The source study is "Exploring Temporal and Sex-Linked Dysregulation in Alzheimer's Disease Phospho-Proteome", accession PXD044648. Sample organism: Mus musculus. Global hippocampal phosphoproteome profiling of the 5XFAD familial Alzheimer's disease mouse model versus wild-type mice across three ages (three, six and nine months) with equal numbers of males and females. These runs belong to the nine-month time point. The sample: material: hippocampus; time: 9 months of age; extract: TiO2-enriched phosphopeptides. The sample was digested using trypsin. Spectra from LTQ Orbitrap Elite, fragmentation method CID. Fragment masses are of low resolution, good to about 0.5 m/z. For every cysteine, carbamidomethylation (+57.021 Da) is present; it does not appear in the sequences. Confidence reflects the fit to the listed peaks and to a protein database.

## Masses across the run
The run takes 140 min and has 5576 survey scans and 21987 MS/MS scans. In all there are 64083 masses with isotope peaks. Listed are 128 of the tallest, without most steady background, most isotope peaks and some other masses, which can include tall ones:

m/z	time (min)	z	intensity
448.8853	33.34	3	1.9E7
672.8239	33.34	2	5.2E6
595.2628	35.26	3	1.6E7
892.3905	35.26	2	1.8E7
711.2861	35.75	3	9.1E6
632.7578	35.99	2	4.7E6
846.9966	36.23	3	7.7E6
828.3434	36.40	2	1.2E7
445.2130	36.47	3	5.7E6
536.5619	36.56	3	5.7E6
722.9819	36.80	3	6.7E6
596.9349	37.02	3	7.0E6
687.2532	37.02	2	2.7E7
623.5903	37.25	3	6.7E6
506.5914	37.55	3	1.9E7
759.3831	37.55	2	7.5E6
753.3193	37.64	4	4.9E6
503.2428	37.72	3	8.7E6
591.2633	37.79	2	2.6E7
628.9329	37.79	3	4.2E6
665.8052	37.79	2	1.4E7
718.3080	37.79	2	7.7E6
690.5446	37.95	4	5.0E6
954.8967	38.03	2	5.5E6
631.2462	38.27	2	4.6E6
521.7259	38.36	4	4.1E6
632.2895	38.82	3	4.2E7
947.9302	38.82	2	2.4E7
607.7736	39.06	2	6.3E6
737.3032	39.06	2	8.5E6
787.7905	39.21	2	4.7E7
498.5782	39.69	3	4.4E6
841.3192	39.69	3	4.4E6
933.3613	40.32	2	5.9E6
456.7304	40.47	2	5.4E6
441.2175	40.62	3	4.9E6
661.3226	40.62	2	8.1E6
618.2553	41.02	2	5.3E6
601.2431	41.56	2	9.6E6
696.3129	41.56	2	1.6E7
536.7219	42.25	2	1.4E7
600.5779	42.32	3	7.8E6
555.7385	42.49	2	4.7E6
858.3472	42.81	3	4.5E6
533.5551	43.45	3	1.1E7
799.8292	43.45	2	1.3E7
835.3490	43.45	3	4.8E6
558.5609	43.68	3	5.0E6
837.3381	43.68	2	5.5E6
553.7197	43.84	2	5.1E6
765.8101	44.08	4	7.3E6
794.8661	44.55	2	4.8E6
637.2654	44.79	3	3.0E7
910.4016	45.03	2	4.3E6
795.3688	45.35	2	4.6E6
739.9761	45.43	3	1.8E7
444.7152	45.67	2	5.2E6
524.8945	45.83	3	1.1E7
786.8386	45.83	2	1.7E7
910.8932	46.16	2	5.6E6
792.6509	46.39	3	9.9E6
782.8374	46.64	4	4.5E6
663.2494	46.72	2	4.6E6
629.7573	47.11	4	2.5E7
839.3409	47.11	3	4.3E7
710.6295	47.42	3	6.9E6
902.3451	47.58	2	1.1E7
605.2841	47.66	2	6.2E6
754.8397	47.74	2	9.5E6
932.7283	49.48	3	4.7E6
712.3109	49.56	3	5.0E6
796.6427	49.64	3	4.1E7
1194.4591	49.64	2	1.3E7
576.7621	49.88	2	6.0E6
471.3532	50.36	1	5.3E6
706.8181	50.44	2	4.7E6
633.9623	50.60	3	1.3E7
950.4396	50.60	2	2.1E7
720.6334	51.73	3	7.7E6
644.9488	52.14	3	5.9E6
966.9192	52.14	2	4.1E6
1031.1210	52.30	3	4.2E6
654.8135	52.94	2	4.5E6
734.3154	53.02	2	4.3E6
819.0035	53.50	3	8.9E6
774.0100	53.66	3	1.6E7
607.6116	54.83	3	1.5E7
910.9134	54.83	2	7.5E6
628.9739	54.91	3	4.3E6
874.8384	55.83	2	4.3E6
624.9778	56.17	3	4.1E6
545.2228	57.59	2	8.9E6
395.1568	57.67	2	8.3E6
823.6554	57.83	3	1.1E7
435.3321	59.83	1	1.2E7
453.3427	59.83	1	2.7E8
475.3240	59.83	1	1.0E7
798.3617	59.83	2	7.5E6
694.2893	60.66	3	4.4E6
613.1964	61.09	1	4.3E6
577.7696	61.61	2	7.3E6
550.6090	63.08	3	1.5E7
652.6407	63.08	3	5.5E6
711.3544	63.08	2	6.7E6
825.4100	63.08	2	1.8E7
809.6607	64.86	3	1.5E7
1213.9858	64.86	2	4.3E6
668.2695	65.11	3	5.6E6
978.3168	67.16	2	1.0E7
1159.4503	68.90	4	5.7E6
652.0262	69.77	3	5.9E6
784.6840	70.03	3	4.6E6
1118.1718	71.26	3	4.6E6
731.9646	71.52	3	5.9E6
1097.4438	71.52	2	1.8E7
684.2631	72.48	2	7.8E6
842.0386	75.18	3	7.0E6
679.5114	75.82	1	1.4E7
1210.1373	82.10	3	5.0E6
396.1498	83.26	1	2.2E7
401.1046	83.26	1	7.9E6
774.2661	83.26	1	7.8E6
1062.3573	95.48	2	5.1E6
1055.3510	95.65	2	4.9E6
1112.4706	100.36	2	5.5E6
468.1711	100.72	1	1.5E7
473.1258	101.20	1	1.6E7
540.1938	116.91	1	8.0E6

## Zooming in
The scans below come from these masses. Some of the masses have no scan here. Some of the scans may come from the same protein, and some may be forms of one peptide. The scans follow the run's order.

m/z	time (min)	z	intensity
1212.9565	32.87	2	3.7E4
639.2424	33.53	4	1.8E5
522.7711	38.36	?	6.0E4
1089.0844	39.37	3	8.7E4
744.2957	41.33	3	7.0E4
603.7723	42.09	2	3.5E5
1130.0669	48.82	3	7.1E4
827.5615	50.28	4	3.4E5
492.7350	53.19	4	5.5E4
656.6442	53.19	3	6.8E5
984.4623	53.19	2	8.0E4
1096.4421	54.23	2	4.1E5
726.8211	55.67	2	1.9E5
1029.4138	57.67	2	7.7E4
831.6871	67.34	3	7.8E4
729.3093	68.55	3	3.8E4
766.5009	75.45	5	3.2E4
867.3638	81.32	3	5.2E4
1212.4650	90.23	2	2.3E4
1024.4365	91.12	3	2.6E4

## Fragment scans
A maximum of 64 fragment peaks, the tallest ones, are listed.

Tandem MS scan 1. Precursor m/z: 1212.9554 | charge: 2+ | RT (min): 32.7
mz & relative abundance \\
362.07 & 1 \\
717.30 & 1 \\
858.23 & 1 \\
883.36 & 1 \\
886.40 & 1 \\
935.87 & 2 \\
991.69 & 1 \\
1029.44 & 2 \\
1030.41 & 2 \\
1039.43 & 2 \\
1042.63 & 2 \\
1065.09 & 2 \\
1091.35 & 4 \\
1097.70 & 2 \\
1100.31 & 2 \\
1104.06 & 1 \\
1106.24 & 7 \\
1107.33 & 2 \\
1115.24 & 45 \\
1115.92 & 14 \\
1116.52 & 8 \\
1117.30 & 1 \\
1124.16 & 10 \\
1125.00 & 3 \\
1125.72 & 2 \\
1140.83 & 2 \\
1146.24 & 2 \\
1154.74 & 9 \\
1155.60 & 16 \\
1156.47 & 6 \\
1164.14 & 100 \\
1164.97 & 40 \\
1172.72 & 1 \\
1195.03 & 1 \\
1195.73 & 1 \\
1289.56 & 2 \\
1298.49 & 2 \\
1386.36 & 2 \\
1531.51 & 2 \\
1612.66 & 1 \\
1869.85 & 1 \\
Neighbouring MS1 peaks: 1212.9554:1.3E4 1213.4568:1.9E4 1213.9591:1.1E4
What each peak is: y7+ at 883.36; y8+ +R at 1039.43; y9+ +D at 1154.74; b13+ at 1386.36; b10-H3PO4+ at 1029.44; b20-H3PO4++ at 1091.35; parent-H3PO4++ at 1164.14; b10-H3PO4+ 13C at 1030.41
Likeliest peptide: AEEEGGS(ph)EEEGSDRS(ph)PQESKK, probability 0.40; AEEEGGSEEEGS(ph)DRS(ph)PQESKK, probability 0.20; AEEEGGS(ph)EEEGSDRSPQES(ph)KK, probability 0.15; AEEEGGSEEEGS(ph)DRSPQES(ph)KK, probability 0.05
From: Neurofilament medium polypeptide (Nefm, P08553)

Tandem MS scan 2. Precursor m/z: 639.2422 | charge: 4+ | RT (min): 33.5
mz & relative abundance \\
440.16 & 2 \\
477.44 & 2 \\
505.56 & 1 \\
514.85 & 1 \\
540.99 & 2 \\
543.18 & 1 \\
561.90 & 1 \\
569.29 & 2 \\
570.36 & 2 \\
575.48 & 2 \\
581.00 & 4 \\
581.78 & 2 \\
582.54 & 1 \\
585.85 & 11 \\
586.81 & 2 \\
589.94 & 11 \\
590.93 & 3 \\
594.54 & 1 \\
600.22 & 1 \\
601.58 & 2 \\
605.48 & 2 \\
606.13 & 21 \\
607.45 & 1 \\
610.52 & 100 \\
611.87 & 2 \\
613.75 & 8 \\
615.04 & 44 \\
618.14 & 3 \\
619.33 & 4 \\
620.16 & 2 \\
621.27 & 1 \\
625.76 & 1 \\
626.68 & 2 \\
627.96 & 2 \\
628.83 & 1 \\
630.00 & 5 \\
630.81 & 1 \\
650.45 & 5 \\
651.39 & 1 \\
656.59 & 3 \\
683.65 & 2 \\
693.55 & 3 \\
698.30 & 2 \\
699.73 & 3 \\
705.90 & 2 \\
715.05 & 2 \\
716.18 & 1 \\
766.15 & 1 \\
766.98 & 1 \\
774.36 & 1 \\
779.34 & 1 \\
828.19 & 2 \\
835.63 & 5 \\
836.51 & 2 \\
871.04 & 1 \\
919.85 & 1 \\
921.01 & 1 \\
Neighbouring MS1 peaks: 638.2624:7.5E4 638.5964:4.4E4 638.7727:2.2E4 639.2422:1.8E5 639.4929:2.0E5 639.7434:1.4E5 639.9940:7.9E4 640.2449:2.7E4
What each peak is: y10++ at 585.85; y16+++ at 613.75; b11-H2O++ at 619.33; parent-H3PO4++++ at 615.04
Likeliest peptide: EKAEEEGGS(ph)EEEGSDRS(ph)PQESK, probability 0.45; EKAEEEGGS(ph)EEEGSDRSPQES(ph)K, probability 0.20; EKAEEEGGSEEEGSDRS(ph)PQES(ph)K, probability 0.15; EKAEEEGGS(ph)EEEGS(ph)DRSPQESK, probability 0.05
From: Neurofilament medium polypeptide (Nefm, P08553)

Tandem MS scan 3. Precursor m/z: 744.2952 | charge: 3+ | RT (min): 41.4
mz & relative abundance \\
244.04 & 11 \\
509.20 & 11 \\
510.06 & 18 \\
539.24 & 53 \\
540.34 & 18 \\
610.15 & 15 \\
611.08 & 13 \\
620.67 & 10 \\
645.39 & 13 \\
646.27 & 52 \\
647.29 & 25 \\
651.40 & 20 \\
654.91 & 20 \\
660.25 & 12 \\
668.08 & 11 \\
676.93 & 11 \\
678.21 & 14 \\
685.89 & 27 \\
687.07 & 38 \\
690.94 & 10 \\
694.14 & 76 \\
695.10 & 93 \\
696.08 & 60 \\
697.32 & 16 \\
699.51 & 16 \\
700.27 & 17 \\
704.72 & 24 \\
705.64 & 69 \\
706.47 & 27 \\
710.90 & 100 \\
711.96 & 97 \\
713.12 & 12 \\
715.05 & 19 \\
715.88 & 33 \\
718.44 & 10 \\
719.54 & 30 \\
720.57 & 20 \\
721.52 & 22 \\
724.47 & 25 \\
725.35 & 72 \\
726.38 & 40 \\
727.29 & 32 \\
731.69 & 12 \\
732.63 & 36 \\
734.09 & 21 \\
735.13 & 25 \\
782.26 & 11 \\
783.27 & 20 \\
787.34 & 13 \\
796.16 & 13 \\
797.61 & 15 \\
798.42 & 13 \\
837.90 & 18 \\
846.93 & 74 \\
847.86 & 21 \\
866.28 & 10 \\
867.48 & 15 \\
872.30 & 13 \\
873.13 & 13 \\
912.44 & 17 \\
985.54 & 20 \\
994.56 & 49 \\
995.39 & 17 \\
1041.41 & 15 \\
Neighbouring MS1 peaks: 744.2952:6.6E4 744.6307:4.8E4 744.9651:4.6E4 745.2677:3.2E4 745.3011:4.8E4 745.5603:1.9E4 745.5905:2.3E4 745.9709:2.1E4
What each peak is: y5+ at 539.24; y7+ +DE at 783.27; y8+ +E at 912.44; y9+ +E at 1041.41; y12++ +S(ph)AT at 690.94; y19+++ at 687.07; b10++ at 510.06; b13++ +ATE at 660.25; b15++ +ED at 782.26; b16++ +E at 846.93; b14-H2O++ at 715.88; b16-H2O++ at 837.90; b3+ or y2+ at 244.04; b13-H2O++ or y6-NH3+ at 651.40; b19-H2O++ or y18-H2O++ at 985.54; y18++ or b19++ at 994.56; y5+ 13C at 540.34
Likeliest peptide: DGAHSGDPNS(ph)ATEEDEPPTPK, probability 0.50; DGAHSGDPNSAT(ph)EEDEPPTPK, probability 0.25; DGAHS(ph)GDPNSATEEDEPPTPK, probability 0.20
From: TBC1 domain family member 9B (Tbc1d9b, Q5SVR0)

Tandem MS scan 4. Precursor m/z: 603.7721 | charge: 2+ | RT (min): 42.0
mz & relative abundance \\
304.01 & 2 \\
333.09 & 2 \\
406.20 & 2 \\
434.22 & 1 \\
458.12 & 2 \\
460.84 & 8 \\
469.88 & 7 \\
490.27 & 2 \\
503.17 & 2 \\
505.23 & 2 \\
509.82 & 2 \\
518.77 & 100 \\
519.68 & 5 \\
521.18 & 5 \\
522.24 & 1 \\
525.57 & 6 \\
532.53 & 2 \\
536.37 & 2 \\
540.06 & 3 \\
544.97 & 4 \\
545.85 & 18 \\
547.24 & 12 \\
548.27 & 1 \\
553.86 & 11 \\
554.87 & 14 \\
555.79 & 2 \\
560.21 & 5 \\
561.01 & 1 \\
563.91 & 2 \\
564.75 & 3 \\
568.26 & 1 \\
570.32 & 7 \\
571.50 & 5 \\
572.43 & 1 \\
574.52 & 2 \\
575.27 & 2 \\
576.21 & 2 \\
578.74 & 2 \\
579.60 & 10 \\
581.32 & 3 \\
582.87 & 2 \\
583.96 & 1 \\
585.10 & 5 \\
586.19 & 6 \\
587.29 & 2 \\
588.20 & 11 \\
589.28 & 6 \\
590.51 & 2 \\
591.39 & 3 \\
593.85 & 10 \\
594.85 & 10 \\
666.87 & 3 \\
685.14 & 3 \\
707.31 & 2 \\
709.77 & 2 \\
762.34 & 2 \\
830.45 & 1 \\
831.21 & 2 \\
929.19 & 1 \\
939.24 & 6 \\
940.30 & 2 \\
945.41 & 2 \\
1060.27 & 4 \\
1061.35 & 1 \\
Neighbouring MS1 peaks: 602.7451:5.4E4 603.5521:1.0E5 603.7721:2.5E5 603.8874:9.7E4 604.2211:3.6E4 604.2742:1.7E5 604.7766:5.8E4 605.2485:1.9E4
What each peak is: y6+ at 588.20; y9+ +PSS(ph) at 939.24; y10++ +P at 518.77; y11++ +G at 547.24; b11+ at 1060.27; y6-H2O+ at 570.32; b6-H3PO4+ at 521.18; parent-H3PO4++ at 554.87; parent-H2O++ at 594.85; b6-H3PO4+ 13C at 522.24; y9+ 13C at 940.30; b11+ 13C at 1061.35
Likeliest peptide: LGPPSS(ph)PSAADK, probability 0.65; LGPPS(ph)SPSAADK, probability 0.30
From: Protein EFR3 homolog A (Efr3a, Q8BG67)

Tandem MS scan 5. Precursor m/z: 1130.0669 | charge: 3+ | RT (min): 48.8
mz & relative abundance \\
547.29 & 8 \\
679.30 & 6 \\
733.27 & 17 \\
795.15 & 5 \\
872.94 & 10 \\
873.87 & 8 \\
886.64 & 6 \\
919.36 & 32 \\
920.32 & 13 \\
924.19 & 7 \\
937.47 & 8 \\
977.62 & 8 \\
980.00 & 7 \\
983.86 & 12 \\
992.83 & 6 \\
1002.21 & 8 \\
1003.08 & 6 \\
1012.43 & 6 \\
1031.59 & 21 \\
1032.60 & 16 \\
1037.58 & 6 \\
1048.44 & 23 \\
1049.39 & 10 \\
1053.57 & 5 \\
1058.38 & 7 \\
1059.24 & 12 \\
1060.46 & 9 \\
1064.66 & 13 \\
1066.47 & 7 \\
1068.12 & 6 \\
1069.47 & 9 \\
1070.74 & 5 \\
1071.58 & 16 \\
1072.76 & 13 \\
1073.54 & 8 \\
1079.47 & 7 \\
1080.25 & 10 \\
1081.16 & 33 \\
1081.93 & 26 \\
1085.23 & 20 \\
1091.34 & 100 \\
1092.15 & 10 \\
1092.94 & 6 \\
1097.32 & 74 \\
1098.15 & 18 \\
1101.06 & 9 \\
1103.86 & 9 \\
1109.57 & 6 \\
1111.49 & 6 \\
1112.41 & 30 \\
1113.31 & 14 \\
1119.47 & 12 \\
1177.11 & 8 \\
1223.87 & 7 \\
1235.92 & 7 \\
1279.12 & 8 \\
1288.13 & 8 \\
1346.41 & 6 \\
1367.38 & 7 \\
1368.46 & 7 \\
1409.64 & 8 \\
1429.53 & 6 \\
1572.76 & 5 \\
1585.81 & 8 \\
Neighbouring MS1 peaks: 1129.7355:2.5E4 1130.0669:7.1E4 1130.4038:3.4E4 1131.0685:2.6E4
What each peak is: y5+ at 547.29; y7+ +GE at 733.27; y9+ +GE at 919.36; y10+ +E at 1048.44; y11+ +A at 1119.47; y13+ +T(ph)E at 1429.53; y16++ +EGE at 872.94; y17++ +E at 937.47; y19++ +EE at 1066.47; y23++ at 1288.13; y25++ +KD at 1409.64; b17++ at 980.00; b28++ at 1585.81; b7-H2O+ at 795.15; b8-H2O+ at 924.19; b12-H2O+ at 1367.38; parent-H3PO4+++ at 1097.32; y9+ 13C at 920.32; y10+ 13C at 1049.39
Likeliest peptide: EGS(ph)SEKDEGEQEEEEGET(ph)EAEGEGEEAEAK as its M+1 isotope, probability 0.50; EGSS(ph)EKDEGEQEEEEGET(ph)EAEGEGEEAEAK as its M+1 isotope, probability 0.40; EGSS(ph)EKDEGEQ(deam)EEEEGET(ph)EAEGEGEEAEAK, probability 0.05
From: Neurofilament medium polypeptide (Nefm, P08553)

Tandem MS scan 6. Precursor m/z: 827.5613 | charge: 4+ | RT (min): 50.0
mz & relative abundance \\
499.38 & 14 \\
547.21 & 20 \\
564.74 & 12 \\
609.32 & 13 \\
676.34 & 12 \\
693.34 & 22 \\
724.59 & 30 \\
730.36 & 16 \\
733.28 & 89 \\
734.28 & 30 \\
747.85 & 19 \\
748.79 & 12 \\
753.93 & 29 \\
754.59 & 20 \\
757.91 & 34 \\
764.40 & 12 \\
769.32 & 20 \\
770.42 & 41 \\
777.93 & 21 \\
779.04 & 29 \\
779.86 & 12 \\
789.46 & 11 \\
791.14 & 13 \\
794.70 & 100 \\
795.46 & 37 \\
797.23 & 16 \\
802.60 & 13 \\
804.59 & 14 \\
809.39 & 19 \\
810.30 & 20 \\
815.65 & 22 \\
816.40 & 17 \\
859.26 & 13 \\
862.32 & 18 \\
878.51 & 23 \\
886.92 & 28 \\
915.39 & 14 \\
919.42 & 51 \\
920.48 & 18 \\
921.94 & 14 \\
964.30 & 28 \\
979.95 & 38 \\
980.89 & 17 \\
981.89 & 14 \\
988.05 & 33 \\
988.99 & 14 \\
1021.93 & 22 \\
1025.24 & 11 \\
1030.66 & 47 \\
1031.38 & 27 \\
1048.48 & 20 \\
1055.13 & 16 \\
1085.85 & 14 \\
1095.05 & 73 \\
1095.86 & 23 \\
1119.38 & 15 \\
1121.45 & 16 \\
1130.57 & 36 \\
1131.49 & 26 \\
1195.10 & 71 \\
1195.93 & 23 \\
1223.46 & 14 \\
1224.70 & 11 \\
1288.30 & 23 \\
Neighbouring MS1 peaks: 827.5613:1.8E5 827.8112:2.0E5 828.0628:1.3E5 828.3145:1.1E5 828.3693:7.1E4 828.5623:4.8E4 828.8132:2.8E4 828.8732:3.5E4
What each peak is: y5+ at 547.21; y6+ +E at 676.34; y7+ +G at 733.28; y8+ +E at 862.32; y9+ +G at 919.42; y10+ +E at 1048.48; y11+ +A at 1119.38; b10++ at 564.74; b12++ +QE at 693.34; b13++ +E at 757.91; b15++ +EE at 886.92; b16++ +G at 915.39; b17++ +E at 979.95; b18++ +T at 1030.66; b19++ +E at 1095.05; b20++ +A at 1130.57; b21++ +E at 1195.10; b22++ +G at 1223.46; b23++ +E at 1288.30; y10-NH3+ at 1031.38; y7+ 13C at 734.28; y9+ 13C at 920.48
Likeliest peptide: EGSS(ph)EKDEGEQEEEEGETEAEGEGEEAEAK, probability 0.45; EGS(ph)SEKDEGEQEEEEGETEAEGEGEEAEAK, probability 0.45
From: Neurofilament medium polypeptide (Nefm, P08553)

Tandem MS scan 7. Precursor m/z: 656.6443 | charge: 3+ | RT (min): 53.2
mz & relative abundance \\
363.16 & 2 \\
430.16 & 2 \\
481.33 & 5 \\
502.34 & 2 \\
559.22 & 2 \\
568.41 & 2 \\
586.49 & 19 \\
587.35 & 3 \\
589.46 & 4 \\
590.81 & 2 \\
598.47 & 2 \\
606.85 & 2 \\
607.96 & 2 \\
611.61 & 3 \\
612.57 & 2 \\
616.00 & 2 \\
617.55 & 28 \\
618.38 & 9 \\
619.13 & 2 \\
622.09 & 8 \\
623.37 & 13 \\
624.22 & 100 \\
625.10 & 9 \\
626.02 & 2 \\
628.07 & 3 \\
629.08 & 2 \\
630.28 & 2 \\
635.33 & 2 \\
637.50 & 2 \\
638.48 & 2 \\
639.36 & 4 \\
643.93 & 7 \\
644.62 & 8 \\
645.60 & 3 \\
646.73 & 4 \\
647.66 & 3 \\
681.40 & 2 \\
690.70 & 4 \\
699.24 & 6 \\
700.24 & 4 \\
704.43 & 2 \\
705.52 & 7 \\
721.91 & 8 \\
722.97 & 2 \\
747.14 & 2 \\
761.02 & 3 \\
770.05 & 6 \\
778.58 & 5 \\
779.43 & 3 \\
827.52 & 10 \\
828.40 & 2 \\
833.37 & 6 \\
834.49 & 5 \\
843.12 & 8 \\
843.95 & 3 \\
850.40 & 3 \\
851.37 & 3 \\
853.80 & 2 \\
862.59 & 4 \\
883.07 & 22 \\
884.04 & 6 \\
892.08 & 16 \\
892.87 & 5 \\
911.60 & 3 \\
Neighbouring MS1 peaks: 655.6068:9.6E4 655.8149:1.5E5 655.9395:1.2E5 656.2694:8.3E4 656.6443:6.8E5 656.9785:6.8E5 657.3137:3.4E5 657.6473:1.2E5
What each peak is: y7+ at 833.37; y10++ +PIK at 586.49; y12++ +GT(ph) at 705.52; y13++ +E at 770.05; y14++ +D at 827.52; y15++ +E at 892.08; b5+ at 559.22; y15-H3PO4++ at 843.12; y15-H2O++ at 883.07; b7-H3PO4+ at 699.24; b16-H3PO4++ at 862.59; parent-H3PO4+++ at 624.22
Likeliest peptide: GKEDEGT(ph)PIKEDIITDK, probability 0.99
From: Sodium channel protein type 2 subunit alpha (Scn2a, B1AWN6)

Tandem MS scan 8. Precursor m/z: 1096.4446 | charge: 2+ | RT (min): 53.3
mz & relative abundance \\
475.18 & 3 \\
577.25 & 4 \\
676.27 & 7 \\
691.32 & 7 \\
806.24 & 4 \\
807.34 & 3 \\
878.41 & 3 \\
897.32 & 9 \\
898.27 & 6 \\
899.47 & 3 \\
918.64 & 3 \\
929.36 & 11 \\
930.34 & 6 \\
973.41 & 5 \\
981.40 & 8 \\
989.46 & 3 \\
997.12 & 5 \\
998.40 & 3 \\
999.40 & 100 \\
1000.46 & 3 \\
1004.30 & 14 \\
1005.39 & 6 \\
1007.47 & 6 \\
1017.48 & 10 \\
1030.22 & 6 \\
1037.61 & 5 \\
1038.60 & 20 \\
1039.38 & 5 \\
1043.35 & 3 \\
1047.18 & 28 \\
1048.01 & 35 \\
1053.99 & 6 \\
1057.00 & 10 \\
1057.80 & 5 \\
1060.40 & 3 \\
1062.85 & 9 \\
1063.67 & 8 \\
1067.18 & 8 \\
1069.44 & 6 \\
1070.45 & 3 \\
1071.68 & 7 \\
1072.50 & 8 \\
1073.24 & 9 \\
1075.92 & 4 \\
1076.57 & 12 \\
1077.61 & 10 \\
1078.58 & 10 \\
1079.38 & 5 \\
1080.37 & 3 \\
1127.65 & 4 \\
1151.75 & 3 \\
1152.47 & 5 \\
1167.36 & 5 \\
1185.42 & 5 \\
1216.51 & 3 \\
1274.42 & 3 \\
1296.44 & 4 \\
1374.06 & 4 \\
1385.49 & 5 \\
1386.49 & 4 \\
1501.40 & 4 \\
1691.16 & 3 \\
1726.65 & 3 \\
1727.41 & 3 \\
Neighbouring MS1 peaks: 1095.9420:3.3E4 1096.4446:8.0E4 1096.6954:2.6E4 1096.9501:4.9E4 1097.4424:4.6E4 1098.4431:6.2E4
What each peak is: y4+ at 475.18; y6+ +SE at 691.32; y7+ +D at 806.24; y9+ +PT at 1004.30; y10+ +T(ph) at 1185.42; y12+ +AE at 1385.49; b7+ at 878.41; b8+ +E at 1007.47; b12+ at 1501.40; y10-H2O+ at 1167.36; y11-H3PO4+ at 1216.51; y11-H2O+ at 1296.44; b8-H2O+ at 989.46; y9+ 13C at 1005.39
Likeliest peptide: ICEQFEAET(ph)PTDSEATQR, probability 0.90
From: Peroxisomal biogenesis factor 19 (Pex19, Q8VCI5)

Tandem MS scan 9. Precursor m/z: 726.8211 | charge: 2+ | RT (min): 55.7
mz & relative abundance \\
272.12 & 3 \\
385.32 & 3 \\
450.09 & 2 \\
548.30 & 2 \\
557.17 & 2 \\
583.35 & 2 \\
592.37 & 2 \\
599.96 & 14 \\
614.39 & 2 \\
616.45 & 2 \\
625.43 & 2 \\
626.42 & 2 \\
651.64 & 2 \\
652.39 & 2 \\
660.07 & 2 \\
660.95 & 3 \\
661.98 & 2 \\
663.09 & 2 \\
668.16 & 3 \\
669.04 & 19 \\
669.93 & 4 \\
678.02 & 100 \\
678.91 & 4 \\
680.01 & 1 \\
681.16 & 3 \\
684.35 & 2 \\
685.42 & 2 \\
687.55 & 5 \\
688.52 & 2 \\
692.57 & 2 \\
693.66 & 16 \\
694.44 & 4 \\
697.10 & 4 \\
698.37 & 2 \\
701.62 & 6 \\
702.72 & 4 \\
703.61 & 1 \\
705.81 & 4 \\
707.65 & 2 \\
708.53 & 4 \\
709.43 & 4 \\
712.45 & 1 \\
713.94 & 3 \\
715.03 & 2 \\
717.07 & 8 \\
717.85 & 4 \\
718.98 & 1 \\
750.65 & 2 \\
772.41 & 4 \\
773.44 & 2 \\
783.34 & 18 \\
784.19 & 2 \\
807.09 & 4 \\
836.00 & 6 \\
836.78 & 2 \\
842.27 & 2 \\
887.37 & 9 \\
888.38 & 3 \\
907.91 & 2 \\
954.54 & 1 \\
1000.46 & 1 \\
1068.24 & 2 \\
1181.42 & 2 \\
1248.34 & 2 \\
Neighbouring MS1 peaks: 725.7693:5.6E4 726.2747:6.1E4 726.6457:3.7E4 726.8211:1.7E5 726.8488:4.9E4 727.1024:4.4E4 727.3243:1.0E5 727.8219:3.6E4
What each peak is: y2+ +PR at 272.12; y3+ +L at 385.32; y7+ at 772.41; y8+ +D at 887.37; y11++ +PTL at 599.96; b6+ at 681.16; b10+ at 1068.24; parent-H3PO4++ at 678.02; y7+ 13C at 773.44; y8+ 13C at 888.38
Likeliest peptide: SS(ph)PTLDSANDLPR, probability 0.70; S(ph)SPTLDSANDLPR, probability 0.25
From: 1-phosphatidylinositol 3-phosphate 5-kinase (Pikfyve, Q9Z1T6)

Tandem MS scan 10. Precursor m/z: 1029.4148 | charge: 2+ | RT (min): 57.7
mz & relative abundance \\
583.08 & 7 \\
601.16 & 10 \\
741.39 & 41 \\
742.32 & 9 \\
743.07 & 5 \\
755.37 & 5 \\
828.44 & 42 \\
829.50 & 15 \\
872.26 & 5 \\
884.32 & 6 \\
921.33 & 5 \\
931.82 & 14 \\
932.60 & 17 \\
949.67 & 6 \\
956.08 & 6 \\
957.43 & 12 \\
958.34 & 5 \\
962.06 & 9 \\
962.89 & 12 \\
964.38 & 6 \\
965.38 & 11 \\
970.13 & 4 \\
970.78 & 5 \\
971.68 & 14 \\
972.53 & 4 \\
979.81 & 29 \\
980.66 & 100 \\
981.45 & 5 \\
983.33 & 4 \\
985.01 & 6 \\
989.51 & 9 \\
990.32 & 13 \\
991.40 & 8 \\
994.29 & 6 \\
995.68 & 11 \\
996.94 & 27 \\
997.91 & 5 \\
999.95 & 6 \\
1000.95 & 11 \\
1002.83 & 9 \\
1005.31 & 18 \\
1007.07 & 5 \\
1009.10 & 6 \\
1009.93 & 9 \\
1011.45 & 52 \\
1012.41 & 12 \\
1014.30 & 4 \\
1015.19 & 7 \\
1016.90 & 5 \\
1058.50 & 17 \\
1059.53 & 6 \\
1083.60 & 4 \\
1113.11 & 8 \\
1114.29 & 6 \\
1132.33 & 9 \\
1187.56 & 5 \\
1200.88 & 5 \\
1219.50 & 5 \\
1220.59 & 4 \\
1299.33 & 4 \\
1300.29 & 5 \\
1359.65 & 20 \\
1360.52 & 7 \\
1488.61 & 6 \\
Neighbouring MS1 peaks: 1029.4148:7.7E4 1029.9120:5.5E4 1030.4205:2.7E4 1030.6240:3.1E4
What each peak is: y6+ at 741.39; y7+ +S at 828.44; y8+ +E at 957.43; y9+ +T at 1058.50; y10+ +E at 1187.56; y12+ +GD at 1359.65; y13+ +E at 1488.61; y16++ +DS(ph)A at 921.33; y17++ +S at 965.38; b6-H3PO4+ at 601.16; b11-H3PO4+ at 1132.33; b12-H3PO4+ at 1219.50; b12-H2O+ at 1299.33; parent-H3PO4++ at 980.66; y6+ 13C at 742.32; y7+ 13C at 829.50; y8+ 13C at 958.34; y9+ 13C at 1059.53; b12-H3PO4+ 13C at 1220.59; y12+ 13C at 1360.52
Likeliest peptide: ESDS(ph)AEGDETESPEQLVR, probability 0.80; ES(ph)DSAEGDETESPEQLVR, probability 0.15
From: DENN domain-containing protein 1A (Dennd1a, Q8K382)

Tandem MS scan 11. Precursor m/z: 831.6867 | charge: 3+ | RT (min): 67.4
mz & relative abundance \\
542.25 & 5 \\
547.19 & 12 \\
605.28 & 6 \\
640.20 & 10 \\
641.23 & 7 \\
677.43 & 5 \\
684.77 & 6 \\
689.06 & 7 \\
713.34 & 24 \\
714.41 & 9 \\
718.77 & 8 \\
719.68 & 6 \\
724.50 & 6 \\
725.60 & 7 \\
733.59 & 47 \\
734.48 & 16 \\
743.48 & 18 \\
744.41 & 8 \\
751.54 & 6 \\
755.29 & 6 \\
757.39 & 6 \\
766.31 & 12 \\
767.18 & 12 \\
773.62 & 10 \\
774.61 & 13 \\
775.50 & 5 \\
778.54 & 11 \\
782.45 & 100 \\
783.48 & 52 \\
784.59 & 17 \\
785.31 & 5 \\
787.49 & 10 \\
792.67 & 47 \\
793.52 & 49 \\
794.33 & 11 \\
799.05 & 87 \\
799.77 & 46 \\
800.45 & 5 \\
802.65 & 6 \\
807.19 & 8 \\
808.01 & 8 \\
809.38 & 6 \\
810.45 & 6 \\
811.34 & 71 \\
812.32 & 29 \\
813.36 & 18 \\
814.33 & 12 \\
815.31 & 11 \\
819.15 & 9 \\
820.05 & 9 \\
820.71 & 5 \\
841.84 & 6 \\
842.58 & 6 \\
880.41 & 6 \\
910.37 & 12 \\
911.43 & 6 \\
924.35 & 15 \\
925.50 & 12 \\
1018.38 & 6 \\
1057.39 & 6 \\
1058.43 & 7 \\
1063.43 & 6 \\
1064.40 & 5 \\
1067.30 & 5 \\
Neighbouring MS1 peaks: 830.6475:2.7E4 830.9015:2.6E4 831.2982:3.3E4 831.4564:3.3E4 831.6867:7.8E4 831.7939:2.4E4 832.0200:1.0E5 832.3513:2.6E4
What each peak is: y5+ at 547.19; y7+ +PS(ph) at 811.34; y8+ +V at 910.37; y9+ +F at 1057.39; b10+ at 1063.43; b13++ +EDE at 718.77; y7-H3PO4+ at 713.34; b12-H3PO4++ at 605.28; b14-H3PO4++ at 743.48; b14++ or b15-H3PO4++ at 792.67; parent-H3PO4+++ at 799.05; y8+ 13C at 911.43
Likeliest peptide: VKAS(ph)PITNDGEDEFVPS(ph)DGLDK, probability 0.90; VKASPIT(ph)NDGEDEFVPS(ph)DGLDK, probability 0.10
From: DNA topoisomerase 2-beta (Top2b, Q64511)

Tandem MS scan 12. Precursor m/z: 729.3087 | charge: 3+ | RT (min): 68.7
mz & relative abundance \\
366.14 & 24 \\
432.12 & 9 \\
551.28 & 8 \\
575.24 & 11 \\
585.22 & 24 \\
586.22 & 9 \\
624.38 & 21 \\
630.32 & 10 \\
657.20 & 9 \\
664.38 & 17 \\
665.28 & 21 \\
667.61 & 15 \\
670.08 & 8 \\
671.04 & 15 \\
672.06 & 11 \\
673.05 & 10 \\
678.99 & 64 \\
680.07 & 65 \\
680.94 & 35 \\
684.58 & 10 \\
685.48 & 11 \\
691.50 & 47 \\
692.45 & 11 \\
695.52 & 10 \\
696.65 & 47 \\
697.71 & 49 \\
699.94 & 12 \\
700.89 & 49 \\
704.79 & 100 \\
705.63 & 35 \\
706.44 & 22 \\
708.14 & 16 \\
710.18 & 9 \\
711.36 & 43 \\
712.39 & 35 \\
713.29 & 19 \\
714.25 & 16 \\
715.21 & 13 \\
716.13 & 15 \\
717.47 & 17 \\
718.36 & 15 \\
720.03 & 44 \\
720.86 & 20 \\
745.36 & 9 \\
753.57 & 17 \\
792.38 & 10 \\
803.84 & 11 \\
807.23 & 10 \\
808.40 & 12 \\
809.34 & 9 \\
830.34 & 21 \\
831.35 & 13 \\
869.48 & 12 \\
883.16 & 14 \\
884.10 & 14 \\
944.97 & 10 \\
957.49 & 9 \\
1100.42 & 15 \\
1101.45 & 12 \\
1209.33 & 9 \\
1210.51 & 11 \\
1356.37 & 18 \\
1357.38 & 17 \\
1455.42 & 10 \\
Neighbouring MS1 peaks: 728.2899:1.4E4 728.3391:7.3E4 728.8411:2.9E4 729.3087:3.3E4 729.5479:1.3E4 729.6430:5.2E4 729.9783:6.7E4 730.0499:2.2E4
What each peak is: y4+ at 432.12; y7++ +PSD at 366.14; y8+ +V at 830.34; y13++ at 704.79; y16++ +TND at 869.48; b6+ at 664.38; b11+ at 1209.33; b12+ +F at 1356.37; b12++ at 678.99; b13+ +V at 1455.42; parent-H3PO4+++ at 696.65; y8+ 13C at 831.35; b12+ 13C at 1357.38
Likeliest peptide: AS(ph)PITNDGEDEFVPSDGLDK, probability 0.85
From: DNA topoisomerase 2-beta (Top2b, Q64511)

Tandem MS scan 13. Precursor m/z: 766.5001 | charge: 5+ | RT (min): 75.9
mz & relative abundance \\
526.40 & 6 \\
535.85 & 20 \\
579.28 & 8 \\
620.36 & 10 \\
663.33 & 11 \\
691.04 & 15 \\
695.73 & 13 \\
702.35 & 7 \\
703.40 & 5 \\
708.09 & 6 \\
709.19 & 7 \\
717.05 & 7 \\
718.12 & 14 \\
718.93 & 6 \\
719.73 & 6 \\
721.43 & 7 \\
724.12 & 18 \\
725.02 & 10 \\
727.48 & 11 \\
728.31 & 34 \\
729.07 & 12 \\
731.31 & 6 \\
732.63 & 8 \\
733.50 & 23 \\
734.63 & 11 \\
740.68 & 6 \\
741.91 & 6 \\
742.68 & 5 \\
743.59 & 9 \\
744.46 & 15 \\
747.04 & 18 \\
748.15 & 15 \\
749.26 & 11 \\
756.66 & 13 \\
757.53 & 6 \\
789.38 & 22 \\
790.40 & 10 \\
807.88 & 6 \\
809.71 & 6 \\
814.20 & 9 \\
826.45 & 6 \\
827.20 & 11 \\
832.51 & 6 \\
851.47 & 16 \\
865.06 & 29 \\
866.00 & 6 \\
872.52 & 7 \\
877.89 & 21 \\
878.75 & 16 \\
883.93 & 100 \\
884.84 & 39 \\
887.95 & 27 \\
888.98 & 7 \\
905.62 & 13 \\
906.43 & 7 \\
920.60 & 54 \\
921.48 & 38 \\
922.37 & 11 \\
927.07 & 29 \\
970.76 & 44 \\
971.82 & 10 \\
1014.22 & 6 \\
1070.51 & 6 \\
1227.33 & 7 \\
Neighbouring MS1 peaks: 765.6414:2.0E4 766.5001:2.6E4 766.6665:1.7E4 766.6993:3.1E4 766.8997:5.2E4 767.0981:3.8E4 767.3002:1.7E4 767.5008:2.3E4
What each peak is: no ion series assigned
Likeliest peptide: no confident match

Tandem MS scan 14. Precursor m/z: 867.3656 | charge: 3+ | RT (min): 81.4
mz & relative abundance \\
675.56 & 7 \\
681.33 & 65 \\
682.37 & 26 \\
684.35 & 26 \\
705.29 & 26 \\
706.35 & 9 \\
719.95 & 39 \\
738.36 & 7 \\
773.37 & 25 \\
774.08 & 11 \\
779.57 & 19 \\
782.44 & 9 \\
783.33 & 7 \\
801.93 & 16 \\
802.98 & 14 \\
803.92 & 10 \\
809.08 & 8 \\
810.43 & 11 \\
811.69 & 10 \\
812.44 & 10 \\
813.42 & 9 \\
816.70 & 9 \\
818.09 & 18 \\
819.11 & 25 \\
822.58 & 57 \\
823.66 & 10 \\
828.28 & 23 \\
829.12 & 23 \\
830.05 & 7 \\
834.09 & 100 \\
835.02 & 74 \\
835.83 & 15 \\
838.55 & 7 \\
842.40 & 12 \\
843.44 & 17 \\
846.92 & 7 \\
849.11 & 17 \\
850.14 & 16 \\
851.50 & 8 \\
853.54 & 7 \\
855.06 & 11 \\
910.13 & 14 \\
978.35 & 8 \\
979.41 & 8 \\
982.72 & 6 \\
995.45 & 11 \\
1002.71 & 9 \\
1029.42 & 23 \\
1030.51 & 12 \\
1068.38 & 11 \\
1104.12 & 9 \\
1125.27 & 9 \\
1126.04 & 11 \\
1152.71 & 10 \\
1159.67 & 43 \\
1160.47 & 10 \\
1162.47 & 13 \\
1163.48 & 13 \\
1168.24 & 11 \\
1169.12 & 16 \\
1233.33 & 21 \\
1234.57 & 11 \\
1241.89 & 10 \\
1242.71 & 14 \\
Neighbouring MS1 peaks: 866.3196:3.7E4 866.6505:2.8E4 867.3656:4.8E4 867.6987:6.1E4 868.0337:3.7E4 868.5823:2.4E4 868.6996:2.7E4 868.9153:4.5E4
What each peak is: y7+ at 782.44; y9+ +PV at 978.35; y11+ +PS at 1162.47; b13++ at 719.95; b17++ at 910.13; b19++ +NA at 1002.71; b21++ +MN at 1125.27; b8-NH3+ at 838.55; b22-H2O++ at 1159.67; b6+ or b12++ at 684.35; b16-H3PO4++ or b15++ at 811.69
Likeliest peptide: EKEPAEGNES(ph)SEAPSPVNAMNSFV, probability 0.40; EKEPAEGNESS(ph)EAPSPVNAMNSFV, probability 0.35; EKEPAEGNESSEAPS(ph)PVNAMNSFV, probability 0.10
From: Neuronal cell adhesion molecule (Nrcam, Q810U4)

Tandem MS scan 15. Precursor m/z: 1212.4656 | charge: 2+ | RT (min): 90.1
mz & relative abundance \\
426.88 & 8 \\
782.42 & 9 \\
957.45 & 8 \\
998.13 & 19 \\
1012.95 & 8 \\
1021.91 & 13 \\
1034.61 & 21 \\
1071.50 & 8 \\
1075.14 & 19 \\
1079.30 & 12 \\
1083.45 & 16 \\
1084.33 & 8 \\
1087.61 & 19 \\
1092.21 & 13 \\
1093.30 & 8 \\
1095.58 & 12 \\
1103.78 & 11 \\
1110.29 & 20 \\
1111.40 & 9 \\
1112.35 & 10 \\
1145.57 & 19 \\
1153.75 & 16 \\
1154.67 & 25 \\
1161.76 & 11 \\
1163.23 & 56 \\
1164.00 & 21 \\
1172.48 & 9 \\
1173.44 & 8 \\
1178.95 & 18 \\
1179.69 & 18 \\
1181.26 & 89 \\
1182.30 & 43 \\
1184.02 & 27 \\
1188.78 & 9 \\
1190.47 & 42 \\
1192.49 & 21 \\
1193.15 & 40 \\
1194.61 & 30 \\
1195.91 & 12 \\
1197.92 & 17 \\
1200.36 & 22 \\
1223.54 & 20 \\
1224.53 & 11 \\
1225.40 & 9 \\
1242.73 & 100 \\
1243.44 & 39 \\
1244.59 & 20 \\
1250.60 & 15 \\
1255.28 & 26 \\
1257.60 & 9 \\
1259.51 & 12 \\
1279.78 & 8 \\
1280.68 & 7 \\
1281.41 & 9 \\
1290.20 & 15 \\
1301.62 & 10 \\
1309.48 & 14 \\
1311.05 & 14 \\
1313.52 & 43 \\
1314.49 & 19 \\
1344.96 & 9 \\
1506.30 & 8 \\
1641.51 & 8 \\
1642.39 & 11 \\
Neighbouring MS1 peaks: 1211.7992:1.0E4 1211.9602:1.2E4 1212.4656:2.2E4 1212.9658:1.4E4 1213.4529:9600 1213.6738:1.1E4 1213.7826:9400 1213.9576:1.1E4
What each peak is: y7+ at 782.42; y10+ +S(ph)PV at 1145.57; y11+ +P at 1242.73; y12+ +A at 1313.52; b10+ at 1110.29; b11+ +A at 1181.26; b15+ at 1641.51; b10-H2O+ at 1092.21; b11-H3PO4+ at 1083.45; parent-H3PO4++ at 1163.23; b11-H3PO4+ 13C at 1084.33; b10+ 13C at 1111.40; b11+ 13C at 1182.30; y12+ 13C at 1314.49
Likeliest peptide: EPAEGNES(ph)SEAPS(ph)PVNAMNSFV as its M+1 isotope, probability 0.70; EPAEGNESS(ph)EAPS(ph)PVNAMNSFV as its M+1 isotope, probability 0.15
From: Neuronal cell adhesion molecule (Nrcam, Q810U4), if the peptide is right

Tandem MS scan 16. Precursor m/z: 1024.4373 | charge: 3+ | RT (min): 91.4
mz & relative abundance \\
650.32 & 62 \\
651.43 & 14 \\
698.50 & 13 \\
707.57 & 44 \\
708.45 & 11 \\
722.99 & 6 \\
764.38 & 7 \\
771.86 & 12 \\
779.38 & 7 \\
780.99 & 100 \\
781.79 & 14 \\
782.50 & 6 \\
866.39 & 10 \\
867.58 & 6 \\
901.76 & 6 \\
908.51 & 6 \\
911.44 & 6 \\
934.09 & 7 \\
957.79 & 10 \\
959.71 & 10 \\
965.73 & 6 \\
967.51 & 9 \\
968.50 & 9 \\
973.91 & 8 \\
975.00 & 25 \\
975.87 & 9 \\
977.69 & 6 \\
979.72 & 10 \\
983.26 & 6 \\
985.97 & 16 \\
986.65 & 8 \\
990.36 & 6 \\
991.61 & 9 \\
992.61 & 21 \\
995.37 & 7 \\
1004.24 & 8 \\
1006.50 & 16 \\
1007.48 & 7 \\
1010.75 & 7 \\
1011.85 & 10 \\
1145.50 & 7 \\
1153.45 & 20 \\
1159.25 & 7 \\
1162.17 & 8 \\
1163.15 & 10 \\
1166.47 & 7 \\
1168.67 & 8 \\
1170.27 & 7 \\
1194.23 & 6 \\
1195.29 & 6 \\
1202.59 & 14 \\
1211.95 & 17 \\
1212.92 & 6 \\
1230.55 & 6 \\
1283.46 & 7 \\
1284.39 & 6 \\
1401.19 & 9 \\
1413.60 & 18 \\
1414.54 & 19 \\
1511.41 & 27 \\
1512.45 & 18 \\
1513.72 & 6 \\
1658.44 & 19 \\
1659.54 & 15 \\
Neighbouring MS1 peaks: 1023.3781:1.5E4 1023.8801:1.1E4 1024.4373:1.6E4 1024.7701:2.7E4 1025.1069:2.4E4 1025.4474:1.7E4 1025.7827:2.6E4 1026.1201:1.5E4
What each peak is: y6+ at 650.32; y7+ +E at 779.38; y8+ +S at 866.39; y9+ +T at 967.51; y13+ at 1413.60; y13++ at 707.57; b10+ at 1283.46; b12+ +DI at 1511.41; b13+ +F at 1658.44; b16++ +PSD at 979.72; b20++ at 1211.95; y13-H2O++ at 698.50; y14-H2O++ at 771.86; b20-H2O++ at 1202.59; y14++ or b13-H3PO4++ at 780.99; y6+ 13C at 651.43; y8+ 13C at 867.58; b10+ 13C at 1284.39; y13+ 13C at 1414.54; b12+ 13C at 1512.45; b13+ 13C at 1659.54
Likeliest peptide: KTS(ph)FDQDS(ph)DVDIFPSDFTSEPPALPR, probability 0.40; KT(ph)S(ph)FDQDSDVDIFPSDFTSEPPALPR, probability 0.25; KT(ph)SFDQDS(ph)DVDIFPSDFTSEPPALPR, probability 0.20
From: DNA topoisomerase 2-beta (Top2b, Q64511)

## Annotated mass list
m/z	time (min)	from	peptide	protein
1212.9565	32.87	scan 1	AEEEGGS(ph)EEEGSDRS(ph)PQESKK (site uncertain)	Nefm
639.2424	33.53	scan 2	EKAEEEGGS(ph)EEEGSDRS(ph)PQESK (site uncertain)	Nefm
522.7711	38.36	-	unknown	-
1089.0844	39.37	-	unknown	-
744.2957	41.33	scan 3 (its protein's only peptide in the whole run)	DGAHSGDPNS(ph)ATEEDEPPTPK (site uncertain)	Tbc1d9b (rests on one peptide)
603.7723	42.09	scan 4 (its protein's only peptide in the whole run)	LGPPSS(ph)PSAADK (site uncertain)	Efr3a (rests on one peptide)
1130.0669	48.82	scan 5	EGS(ph)SEKDEGEQEEEEGET(ph)EAEGEGEEAEAK as its M+1 isotope (modification uncertain)	Nefm
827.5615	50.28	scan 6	EGSS(ph)EKDEGEQEEEEGETEAEGEGEEAEAK (site uncertain)	Nefm
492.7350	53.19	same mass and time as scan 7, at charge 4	GKEDEGT(ph)PIKEDIITDK	Scn2a
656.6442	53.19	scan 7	GKEDEGT(ph)PIKEDIITDK	Scn2a
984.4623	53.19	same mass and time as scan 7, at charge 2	GKEDEGT(ph)PIKEDIITDK	Scn2a
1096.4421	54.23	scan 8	ICEQFEAET(ph)PTDSEATQR	Pex19
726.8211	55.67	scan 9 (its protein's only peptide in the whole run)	SS(ph)PTLDSANDLPR (site uncertain)	Pikfyve (rests on one peptide)
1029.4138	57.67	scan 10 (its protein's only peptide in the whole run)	ESDS(ph)AEGDETESPEQLVR (site uncertain)	Dennd1a (rests on one peptide)
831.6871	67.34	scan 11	VKAS(ph)PITNDGEDEFVPS(ph)DGLDK (site uncertain)	Top2b
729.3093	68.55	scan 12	AS(ph)PITNDGEDEFVPSDGLDK	Top2b
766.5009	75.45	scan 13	unknown	-
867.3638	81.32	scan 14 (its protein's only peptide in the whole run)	EKEPAEGNES(ph)SEAPSPVNAMNSFV (site uncertain)	Nrcam (rests on one peptide)
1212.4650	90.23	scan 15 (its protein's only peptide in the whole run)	EPAEGNES(ph)SEAPS(ph)PVNAMNSFV as its M+1 isotope (uncertain)	Nrcam, if the peptide is right (rests on one peptide)
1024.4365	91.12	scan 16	KTS(ph)FDQDS(ph)DVDIFPSDFTSEPPALPR (site uncertain)	Top2b

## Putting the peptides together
- Scans 1, 2, 5 and 6: 3 peptides of Neurofilament medium polypeptide (Nefm, P08553). These scans cover residues 548-577 and 707-729 of its 848 residues.
- Scans 11, 12 and 16: 3 peptides of DNA topoisomerase 2-beta (Top2b, Q64511). These scans cover residues 1384-1405 and 1561-1586 of its 1612 residues.